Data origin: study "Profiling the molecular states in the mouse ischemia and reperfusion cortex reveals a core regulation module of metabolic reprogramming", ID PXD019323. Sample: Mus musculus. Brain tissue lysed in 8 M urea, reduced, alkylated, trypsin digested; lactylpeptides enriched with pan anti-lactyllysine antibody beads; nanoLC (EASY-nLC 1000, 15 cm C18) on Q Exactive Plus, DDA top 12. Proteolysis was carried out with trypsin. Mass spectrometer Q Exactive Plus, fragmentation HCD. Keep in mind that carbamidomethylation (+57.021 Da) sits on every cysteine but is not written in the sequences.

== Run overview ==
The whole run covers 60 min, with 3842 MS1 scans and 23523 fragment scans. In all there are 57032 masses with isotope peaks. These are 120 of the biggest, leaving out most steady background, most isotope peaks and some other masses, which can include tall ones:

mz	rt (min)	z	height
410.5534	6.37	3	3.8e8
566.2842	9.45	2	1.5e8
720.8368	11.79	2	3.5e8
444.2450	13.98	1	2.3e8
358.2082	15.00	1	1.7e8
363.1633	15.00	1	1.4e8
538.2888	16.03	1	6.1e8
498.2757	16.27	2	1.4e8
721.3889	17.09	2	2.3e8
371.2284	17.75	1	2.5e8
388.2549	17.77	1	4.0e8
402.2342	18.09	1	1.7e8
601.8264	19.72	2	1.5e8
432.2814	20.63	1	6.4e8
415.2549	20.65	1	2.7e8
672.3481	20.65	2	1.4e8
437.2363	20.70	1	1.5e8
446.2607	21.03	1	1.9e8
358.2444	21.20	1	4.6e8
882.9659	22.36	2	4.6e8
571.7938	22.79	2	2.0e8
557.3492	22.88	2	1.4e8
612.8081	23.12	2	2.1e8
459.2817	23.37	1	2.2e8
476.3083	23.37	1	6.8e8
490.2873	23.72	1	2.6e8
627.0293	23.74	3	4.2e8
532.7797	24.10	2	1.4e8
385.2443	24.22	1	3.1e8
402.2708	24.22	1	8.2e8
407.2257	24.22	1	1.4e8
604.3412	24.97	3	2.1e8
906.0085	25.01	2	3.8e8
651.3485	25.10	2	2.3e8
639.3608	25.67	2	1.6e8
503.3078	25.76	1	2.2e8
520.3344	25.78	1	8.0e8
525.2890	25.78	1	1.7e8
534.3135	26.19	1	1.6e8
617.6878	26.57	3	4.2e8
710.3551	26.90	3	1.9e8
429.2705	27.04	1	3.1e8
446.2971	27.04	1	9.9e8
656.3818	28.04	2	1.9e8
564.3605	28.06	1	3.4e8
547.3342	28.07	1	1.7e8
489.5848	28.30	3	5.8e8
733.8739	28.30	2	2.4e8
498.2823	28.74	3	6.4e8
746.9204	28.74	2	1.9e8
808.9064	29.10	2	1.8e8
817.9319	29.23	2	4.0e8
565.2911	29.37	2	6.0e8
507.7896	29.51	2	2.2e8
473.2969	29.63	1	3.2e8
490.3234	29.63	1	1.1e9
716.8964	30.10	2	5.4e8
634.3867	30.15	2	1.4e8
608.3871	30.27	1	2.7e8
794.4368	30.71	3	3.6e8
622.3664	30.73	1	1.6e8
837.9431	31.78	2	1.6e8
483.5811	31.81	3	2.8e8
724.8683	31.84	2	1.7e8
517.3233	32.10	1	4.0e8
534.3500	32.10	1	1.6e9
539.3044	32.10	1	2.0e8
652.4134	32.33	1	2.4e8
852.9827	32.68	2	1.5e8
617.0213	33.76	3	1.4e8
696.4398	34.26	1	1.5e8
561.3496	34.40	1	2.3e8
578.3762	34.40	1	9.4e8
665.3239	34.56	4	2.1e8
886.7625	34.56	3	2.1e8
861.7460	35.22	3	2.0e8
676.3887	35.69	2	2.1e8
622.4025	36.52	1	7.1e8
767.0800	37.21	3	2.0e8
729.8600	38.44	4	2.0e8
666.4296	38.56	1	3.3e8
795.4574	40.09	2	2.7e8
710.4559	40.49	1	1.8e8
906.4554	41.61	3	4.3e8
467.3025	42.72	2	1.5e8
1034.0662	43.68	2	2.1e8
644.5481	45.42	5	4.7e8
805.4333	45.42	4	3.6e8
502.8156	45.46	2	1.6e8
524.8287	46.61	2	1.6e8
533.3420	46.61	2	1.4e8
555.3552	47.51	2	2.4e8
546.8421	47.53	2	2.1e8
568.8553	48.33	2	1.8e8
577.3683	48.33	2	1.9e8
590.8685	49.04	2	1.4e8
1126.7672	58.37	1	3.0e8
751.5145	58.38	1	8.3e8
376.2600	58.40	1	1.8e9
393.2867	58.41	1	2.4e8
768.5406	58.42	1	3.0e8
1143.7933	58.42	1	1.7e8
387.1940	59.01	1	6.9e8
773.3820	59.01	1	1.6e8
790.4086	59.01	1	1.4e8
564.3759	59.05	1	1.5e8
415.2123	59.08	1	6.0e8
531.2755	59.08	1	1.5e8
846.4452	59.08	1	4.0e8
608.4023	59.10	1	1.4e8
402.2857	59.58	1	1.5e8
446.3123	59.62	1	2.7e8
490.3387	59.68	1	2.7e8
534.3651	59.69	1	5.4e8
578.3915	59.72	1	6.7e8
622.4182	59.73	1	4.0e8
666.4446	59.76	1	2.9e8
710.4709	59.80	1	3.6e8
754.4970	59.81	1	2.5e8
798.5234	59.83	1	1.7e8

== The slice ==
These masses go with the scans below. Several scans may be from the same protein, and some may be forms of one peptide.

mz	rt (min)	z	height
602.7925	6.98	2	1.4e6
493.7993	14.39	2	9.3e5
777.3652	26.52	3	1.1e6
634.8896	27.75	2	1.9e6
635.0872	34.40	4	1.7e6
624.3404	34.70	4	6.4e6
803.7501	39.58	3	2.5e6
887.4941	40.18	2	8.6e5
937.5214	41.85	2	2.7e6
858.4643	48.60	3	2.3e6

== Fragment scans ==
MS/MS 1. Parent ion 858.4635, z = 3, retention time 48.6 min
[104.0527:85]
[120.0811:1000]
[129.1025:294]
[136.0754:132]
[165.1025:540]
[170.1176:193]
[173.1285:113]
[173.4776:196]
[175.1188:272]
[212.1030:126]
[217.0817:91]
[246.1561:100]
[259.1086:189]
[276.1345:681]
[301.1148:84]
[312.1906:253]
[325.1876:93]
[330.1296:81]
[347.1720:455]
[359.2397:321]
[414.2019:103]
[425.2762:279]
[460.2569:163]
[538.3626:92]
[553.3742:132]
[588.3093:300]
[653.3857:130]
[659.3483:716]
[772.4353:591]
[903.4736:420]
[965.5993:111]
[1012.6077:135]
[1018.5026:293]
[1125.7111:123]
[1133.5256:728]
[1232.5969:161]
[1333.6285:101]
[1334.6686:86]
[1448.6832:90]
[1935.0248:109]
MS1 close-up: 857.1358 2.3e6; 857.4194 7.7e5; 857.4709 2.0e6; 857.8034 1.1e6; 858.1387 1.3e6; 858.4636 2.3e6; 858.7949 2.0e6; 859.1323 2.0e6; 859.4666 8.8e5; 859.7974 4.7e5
Fragment annotation:
| m/z | ion |
|---|---|
| 104.0527 | immonium M |
| 120.0811 | immonium F |
| 175.1188 | y1 |
| 217.0817 | internal DT |
| 246.1561 | y2 |
| 259.1086 | b2-NH3 |
| 276.1345 | b2 |
| 301.1148 | internal AND |
| 312.1906 | internal PK(+86.04) |
| 330.1296 | internal VDD |
| 347.1720 | b3 |
| 359.2397 | y3 |
| 414.2019 | internal LAND |
| 425.2762 | internal PK(+86.04)L |
| 460.2569 | b4 |
| 538.3626 | internal PK(+86.04)LL |
| 553.3742 | internal LKPK(+86.04) |
| 588.3093 | y5 |
| 653.3857 | internal PK(+86.04)LLD |
| 659.3483 | y6 |
| 772.4353 | y7 |
| 903.4736 | y8 |
| 1012.6077 | b8 |
| 1018.5026 | y9 |
| 1125.7111 | b9 |
| 1133.5256 | y10 |
| 1232.5969 | y11 |
| 1333.6285 | y12 |
| 1448.6832 | y13 |
Ranking:
- FQALKPK(+86.04)LLDTVDDMLANDIAR (0.60)
- FQALK(+86.04)PKLLDTVDDMLANDIAR (0.30)
These differ only in where the modification sits.
From: EH domain-containing protein 1 (Ehd1, Q9WVK4)

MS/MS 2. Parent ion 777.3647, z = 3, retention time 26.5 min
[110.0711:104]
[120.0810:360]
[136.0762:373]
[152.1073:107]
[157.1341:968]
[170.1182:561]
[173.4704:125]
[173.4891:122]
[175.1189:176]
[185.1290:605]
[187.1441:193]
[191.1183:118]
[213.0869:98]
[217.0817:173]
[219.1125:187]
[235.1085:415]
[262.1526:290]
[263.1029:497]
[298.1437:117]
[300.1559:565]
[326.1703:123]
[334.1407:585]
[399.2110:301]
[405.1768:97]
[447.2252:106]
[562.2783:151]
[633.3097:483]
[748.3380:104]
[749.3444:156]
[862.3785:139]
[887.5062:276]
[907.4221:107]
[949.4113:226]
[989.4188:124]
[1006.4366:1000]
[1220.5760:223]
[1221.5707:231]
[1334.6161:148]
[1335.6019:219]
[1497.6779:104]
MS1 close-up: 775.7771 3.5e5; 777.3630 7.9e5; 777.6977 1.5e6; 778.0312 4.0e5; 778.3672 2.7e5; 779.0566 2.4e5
Fragment annotation:
| m/z | ion |
|---|---|
| 110.0711 | immonium H |
| 120.0810 | immonium F |
| 136.0762 | immonium Y |
| 157.1341 | a2 |
| 175.1189 | y1 |
| 185.1290 | b2 |
| 191.1183 | internal FA-CO |
| 217.0817 | internal SE |
| 219.1125 | internal FA |
| 235.1085 | internal AY |
| 262.1526 | y2 |
| 263.1029 | internal DF |
| 300.1559 | b3 |
| 334.1407 | internal DFA |
| 399.2110 | y3 |
| 447.2252 | b4 |
| 562.2783 | y4 |
| 633.3097 | y5 |
| 748.3380 | y6 |
| 749.3444 | y12(2+) |
| 862.3785 | y7 |
| 949.4113 | y8 |
| 989.4188 | y9-NH3 |
| 1006.4366 | y9 |
| 1220.5760 | y10 |
| 1221.5707 | y10 13C |
| 1334.6161 | y11 |
| 1497.6779 | y12 |
Ranking:
- ALDFAVSEYNK(+86.04)GSNDAYHSR (0.90)
From: Cystatin-C (Cst3, P21460)

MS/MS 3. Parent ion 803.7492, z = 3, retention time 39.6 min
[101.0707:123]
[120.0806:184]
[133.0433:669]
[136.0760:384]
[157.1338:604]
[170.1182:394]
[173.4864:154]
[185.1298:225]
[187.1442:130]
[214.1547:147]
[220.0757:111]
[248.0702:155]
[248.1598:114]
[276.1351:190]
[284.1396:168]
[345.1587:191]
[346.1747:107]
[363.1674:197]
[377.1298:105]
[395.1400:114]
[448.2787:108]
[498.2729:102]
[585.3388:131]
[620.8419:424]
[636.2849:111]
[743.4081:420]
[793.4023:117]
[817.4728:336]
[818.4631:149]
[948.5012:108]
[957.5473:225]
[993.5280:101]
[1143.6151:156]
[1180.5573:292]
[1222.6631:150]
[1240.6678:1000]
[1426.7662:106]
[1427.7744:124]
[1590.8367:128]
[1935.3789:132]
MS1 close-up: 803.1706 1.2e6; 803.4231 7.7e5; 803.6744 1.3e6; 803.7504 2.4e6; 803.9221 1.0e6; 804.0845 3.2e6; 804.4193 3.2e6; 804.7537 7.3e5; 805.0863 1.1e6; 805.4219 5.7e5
Fragment annotation:
| m/z | ion |
|---|---|
| 101.0707 | immonium Q |
| 120.0806 | immonium F |
| 133.0433 | immonium C(cam) |
| 136.0760 | immonium Y |
| 157.1338 | a2 |
| 185.1298 | b2 |
| 220.0757 | internal CS-CO |
| 248.0702 | internal CS |
| 248.1598 | y2 |
| 276.1351 | internal FQ |
| 284.1396 | internal PW |
| 345.1587 | b3 |
| 363.1674 | internal SFQ |
| 377.1298 | internal CSF-H2O |
| 395.1400 | internal CSF |
| 448.2787 | y4 |
| 498.2729 | internal PWK(+86.04) |
| 585.3388 | y5 |
| 620.8419 | y10(2+) |
| 743.4081 | y7 |
| 793.4023 | internal PWK(+86.04)GTH |
| 957.5473 | y8 |
| 1143.6151 | y9 |
| 1222.6631 | y10-H2O |
| 1240.6678 | y10 |
| 1426.7662 | y12 |
| 1427.7744 | y12 13C |
Ranking:
- ALCSFQIYSVPWK(+86.04)GTHSLTK (0.90)
From: Cystatin-C (Cst3, P21460)

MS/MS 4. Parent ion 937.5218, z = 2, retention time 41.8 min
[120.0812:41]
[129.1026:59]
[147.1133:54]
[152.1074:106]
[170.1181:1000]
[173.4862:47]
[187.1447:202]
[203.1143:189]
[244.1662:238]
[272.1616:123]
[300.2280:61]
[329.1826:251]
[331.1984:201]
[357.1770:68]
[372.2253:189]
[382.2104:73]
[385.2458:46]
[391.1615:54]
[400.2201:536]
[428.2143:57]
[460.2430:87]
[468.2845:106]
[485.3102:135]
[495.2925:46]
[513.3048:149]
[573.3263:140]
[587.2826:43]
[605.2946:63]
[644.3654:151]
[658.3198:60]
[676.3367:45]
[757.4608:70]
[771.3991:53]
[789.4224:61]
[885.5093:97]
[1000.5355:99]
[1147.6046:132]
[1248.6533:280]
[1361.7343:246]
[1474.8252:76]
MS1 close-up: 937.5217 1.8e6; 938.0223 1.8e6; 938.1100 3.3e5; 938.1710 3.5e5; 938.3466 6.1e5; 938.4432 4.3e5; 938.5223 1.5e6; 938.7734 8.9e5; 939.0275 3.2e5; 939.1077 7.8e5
Fragment annotation:
| m/z | ion |
|---|---|
| 120.0812 | immonium F |
| 129.1026 | y1-H2O |
| 147.1133 | y1 |
| 244.1662 | y2 |
| 272.1616 | internal GK(+86.04) |
| 329.1826 | internal GGK(+86.04) |
| 331.1984 | y3 |
| 357.1770 | internal DQL |
| 372.2253 | a4 |
| 382.2104 | b4-H2O |
| 385.2458 | internal GK(+86.04)I |
| 391.1615 | internal FDQ |
| 400.2201 | b4 |
| 428.2143 | internal DQLA |
| 460.2430 | y4 |
| 485.3102 | a5 |
| 495.2925 | b5-H2O |
| 513.3048 | b5 |
| 573.3263 | y5 |
| 644.3654 | y6 |
| 885.5093 | y8 |
| 1000.5355 | y9 |
| 1147.6046 | y10 |
| 1248.6533 | y11 |
| 1361.7343 | y12 |
| 1474.8252 | y13 |
Ranking:
- AGGK(+86.04)ILTFDQLALESPK (0.90)
From: Large ribosomal subunit protein eL18 (Rpl18, P35980)

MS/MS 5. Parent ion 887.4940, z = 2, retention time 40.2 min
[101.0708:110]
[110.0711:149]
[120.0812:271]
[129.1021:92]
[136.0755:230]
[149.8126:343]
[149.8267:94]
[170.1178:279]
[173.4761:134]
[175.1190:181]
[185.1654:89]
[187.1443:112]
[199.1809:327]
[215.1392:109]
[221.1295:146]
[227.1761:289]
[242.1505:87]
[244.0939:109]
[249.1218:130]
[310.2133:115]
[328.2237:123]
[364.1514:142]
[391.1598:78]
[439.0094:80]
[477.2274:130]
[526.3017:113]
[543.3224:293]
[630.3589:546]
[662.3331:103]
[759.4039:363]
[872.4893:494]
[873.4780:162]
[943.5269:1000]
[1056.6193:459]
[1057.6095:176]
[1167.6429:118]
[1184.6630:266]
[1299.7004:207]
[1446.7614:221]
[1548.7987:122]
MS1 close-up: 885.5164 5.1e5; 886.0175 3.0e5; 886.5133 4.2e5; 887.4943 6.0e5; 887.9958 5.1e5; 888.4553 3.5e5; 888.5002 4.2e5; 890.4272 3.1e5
Fragment annotation:
| m/z | ion |
|---|---|
| 101.0708 | immonium Q |
| 120.0812 | immonium F |
| 175.1190 | y1 |
| 187.1443 | internal LT-CO |
| 199.1809 | a2 |
| 215.1392 | internal LT |
| 221.1295 | internal TF-CO |
| 227.1761 | b2 |
| 242.1505 | internal QL |
| 244.0939 | internal DQ |
| 249.1218 | internal TF |
| 310.2133 | b3-H2O |
| 328.2237 | b3 |
| 364.1514 | internal TFD |
| 391.1598 | internal FDQ |
| 526.3017 | y4-NH3 |
| 543.3224 | y4 |
| 630.3589 | y5 |
| 759.4039 | y6 |
| 872.4893 | y7 |
| 943.5269 | y8 |
| 1056.6193 | y9 |
| 1167.6429 | y10-NH3 |
| 1184.6630 | y10 |
| 1299.7004 | y11 |
| 1446.7614 | y12 |
Ranking:
- ILTFDQLALESPK(+86.04)GR (0.90)
From: Large ribosomal subunit protein eL18 (Rpl18, P35980)

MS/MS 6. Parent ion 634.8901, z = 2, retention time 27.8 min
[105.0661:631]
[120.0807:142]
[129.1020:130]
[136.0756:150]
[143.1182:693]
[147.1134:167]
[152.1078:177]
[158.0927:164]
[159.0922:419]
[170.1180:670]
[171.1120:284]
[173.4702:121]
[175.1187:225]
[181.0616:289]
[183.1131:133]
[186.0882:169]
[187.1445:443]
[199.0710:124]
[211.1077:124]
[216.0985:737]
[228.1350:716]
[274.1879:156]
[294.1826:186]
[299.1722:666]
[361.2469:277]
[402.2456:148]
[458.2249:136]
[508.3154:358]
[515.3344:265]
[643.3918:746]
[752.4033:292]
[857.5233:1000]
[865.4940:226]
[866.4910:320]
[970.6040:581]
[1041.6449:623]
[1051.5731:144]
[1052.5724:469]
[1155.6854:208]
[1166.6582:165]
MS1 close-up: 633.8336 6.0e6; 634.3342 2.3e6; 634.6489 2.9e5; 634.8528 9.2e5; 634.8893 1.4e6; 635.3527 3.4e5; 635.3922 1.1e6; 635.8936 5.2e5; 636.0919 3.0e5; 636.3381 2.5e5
Fragment annotation:
| m/z | ion |
|---|---|
| 158.0927 | y1-NH3 |
| 175.1187 | y1 |
| 186.0882 | internal NA |
| 211.1077 | b2-NH3 |
| 228.1350 | b2 |
| 274.1879 | y2 |
| 299.1722 | b3 |
| 402.2456 | y3 |
| 515.3344 | y4 |
| 643.3918 | y5 |
| 857.5233 | y6 |
| 970.6040 | y7 |
| 1041.6449 | y8 |
| 1155.6854 | y9 |
Ranking:
- INALK(+86.04)QLQVR (0.90)
From: Nucleosome assembly protein 1-like 4 (Nap1l4, Q78ZA7)

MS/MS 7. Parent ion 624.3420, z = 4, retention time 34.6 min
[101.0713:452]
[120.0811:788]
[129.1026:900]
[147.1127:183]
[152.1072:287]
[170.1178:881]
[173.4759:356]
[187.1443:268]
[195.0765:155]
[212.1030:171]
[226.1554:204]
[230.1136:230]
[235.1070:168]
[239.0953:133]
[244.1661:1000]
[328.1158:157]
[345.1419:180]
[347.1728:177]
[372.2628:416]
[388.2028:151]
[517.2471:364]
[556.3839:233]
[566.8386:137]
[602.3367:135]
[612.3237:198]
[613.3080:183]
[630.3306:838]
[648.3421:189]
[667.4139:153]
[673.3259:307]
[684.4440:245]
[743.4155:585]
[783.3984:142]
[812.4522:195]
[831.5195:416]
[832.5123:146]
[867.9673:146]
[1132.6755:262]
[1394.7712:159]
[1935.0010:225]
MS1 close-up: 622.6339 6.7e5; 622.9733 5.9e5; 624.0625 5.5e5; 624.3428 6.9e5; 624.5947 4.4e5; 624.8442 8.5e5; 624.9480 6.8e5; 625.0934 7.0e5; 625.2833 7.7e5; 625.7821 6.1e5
Fragment annotation:
| m/z | ion |
|---|---|
| 101.0713 | immonium Q |
| 120.0811 | immonium F |
| 129.1026 | y1-H2O |
| 147.1127 | y1 |
| 212.1030 | internal QT-H2O |
| 226.1554 | y2-H2O |
| 230.1136 | internal QT |
| 235.1070 | internal FS |
| 244.1661 | y2 |
| 345.1419 | internal TQD |
| 347.1728 | internal FQA |
| 372.2628 | y3 |
| 388.2028 | b3 |
| 517.2471 | b4 |
| 556.3839 | y5 |
| 566.8386 | y9(2+) |
| 602.3367 | a5 |
| 612.3237 | b5-H2O |
| 613.3080 | b5-NH3 |
| 630.3306 | b5 |
| 667.4139 | y6-NH3 |
| 673.3259 | b11-NH3(2+) |
| 684.4440 | y6 |
| 743.4155 | b6 |
| 812.4522 | y13(2+) |
| 831.5195 | y7 |
| 867.9673 | y14-NH3(2+) |
| 1132.6755 | y9 |
| 1394.7712 | y11 |
Ranking:
- KMQELLQTQDFSK(+86.04)FQALKPK (0.90)
From: EH domain-containing protein 1 (Ehd1, Q9WVK4)

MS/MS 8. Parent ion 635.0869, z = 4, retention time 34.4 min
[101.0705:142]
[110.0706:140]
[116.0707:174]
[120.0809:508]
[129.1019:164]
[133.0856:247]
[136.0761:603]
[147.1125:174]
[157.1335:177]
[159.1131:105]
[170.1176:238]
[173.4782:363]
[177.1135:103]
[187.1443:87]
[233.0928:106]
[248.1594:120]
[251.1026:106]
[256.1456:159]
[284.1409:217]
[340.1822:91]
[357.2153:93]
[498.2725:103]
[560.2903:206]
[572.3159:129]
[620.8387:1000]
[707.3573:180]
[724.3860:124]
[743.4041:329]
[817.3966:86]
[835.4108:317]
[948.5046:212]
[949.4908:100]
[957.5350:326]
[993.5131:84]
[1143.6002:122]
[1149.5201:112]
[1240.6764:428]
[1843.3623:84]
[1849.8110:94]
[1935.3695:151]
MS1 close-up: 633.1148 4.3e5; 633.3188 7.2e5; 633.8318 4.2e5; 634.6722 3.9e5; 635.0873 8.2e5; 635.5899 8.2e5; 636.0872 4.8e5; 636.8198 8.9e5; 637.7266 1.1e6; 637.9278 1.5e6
Relative to scan 3, the neutral mass is about 128.09 Da heavier. Recurring here: scan 3's y2, y7, y8, y9, y10 and y10(2+).
Fragment annotation:
| m/z | ion |
|---|---|
| 101.0705 | immonium Q |
| 110.0706 | immonium H |
| 116.0707 | y2-NH3(2+) |
| 120.0809 | immonium F |
| 129.1019 | y1-H2O |
| 136.0761 | immonium Y |
| 147.1125 | y1 |
| 233.0928 | internal YS-H2O |
| 248.1594 | y2 |
| 251.1026 | internal YS |
| 256.1456 | internal PW-CO |
| 284.1409 | internal PW |
| 498.2725 | internal PWK(+86.04) |
| 560.2903 | b5 |
| 572.3159 | y9(2+) |
| 620.8387 | y10(2+) |
| 707.3573 | b6 |
| 743.4041 | y7 |
| 817.3966 | b7-H2O |
| 835.4108 | b7 |
| 948.5046 | b8 |
| 957.5350 | y8 |
| 1143.6002 | y9 |
| 1240.6764 | y10 |
Ranking:
- KALCSFQIYSVPWK(+86.04)GTHSLTK (0.90)
From: Cystatin-C (Cst3, P21460)

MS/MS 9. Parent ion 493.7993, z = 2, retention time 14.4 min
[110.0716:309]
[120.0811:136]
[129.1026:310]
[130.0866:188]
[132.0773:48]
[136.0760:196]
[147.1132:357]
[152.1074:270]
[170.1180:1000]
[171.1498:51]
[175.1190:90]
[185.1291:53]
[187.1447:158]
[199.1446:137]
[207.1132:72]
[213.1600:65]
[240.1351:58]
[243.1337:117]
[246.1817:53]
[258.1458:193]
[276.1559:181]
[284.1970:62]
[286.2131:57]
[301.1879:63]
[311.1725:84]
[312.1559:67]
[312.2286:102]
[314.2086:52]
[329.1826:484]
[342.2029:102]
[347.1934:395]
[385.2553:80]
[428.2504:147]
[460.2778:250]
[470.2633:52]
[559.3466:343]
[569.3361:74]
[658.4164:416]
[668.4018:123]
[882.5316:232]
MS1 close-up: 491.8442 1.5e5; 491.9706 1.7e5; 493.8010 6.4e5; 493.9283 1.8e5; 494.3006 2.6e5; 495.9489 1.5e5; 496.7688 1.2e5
Fragment annotation:
| m/z | ion |
|---|---|
| 129.1026 | y1-H2O |
| 130.0866 | y1-NH3 |
| 147.1132 | y1 |
| 171.1498 | internal VV-CO |
| 185.1291 | internal IA |
| 199.1446 | internal VV |
| 213.1600 | internal VI |
| 258.1458 | y2-H2O |
| 276.1559 | y2 |
| 284.1970 | internal VIA |
| 286.2131 | internal K(+86.04)V-CO |
| 301.1879 | a2 |
| 311.1725 | b2-H2O |
| 312.1559 | b2-NH3 |
| 312.2286 | internal VVI |
| 314.2086 | internal K(+86.04)V |
| 329.1826 | b2 |
| 347.1934 | y3 |
| 428.2504 | b3 |
| 460.2778 | y4 |
| 559.3466 | y5 |
| 658.4164 | y6 |
Ranking:
- NK(+86.04)VVIAEK (0.90)
From: Nucleosome assembly protein 1-like 4 (Nap1l4, Q78ZA7)

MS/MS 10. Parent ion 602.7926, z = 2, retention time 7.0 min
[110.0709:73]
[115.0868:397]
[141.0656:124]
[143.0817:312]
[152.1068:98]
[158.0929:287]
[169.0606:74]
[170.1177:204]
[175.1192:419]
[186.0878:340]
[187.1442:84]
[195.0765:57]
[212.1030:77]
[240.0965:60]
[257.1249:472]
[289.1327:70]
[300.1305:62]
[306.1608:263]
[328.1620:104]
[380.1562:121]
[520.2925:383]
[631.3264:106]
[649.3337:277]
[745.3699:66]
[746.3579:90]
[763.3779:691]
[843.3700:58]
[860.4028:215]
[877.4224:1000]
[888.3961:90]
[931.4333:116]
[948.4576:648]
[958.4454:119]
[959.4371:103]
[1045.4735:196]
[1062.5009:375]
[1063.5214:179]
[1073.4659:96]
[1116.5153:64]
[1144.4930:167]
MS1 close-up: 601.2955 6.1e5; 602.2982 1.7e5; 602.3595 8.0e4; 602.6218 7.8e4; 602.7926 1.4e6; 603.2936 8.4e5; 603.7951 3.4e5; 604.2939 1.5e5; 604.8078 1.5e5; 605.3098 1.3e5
Fragment annotation:
| m/z | ion |
|---|---|
| 115.0868 | a2 |
| 143.0817 | b2 |
| 158.0929 | y1-NH3 |
| 175.1192 | y1 |
| 186.0878 | internal AN |
| 240.0965 | b3-NH3 |
| 257.1249 | b3 |
| 289.1327 | y2-NH3 |
| 300.1305 | internal NAN |
| 306.1608 | y2 |
| 328.1620 | b4 |
| 520.2925 | y3 |
| 631.3264 | y4-H2O |
| 649.3337 | y4 |
| 745.3699 | y5-H2O |
| 746.3579 | y5-NH3 |
| 763.3779 | y5 |
| 877.4224 | y6 |
| 931.4333 | y7-NH3 |
| 948.4576 | y7 |
| 1045.4735 | y8-NH3 |
| 1062.5009 | y8 |
| 1116.5153 | y9-NH3 |
Ranking:
- AANANNEK(+86.04)MR (0.90)
From: Gamma-aminobutyric acid receptor subunit beta-2 (Gabrb2, P63137)

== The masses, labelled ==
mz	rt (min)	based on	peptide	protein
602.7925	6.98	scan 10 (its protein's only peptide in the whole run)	AANANNEK(+86.04)MR	Gabrb2 (rests on one peptide)
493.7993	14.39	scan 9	NK(+86.04)VVIAEK	Nap1l4
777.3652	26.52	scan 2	ALDFAVSEYNK(+86.04)GSNDAYHSR	Cst3
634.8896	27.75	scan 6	INALK(+86.04)QLQVR	Nap1l4
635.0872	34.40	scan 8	KALCSFQIYSVPWK(+86.04)GTHSLTK	Cst3
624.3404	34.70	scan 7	KMQELLQTQDFSK(+86.04)FQALKPK	Ehd1
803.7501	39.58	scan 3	ALCSFQIYSVPWK(+86.04)GTHSLTK	Cst3
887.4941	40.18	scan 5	ILTFDQLALESPK(+86.04)GR	Rpl18
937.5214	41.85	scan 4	AGGK(+86.04)ILTFDQLALESPK	Rpl18
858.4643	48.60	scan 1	FQALKPK(+86.04)LLDTVDDMLANDIAR (site uncertain)	Ehd1

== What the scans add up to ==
- Scans 1 and 7: 2 peptides of EH domain-containing protein 1 (Ehd1, Q9WVK4). These scans cover residues 358-392 of its 534 residues.
- Scans 2, 3 and 8: 3 peptides of Cystatin-C (Cst3, P21460). These scans cover residues 46-65 and 114-134 of its 140 residues.
- Scans 4 and 5: 2 peptides of Large ribosomal subunit protein eL18 (Rpl18, P35980). These scans cover residues 116-134 of its 188 residues.
- Scans 6 and 9: 2 peptides of Nucleosome assembly protein 1-like 4 (Nap1l4, Q78ZA7). These scans cover residues 67-76 and 139-146 of its 375 residues.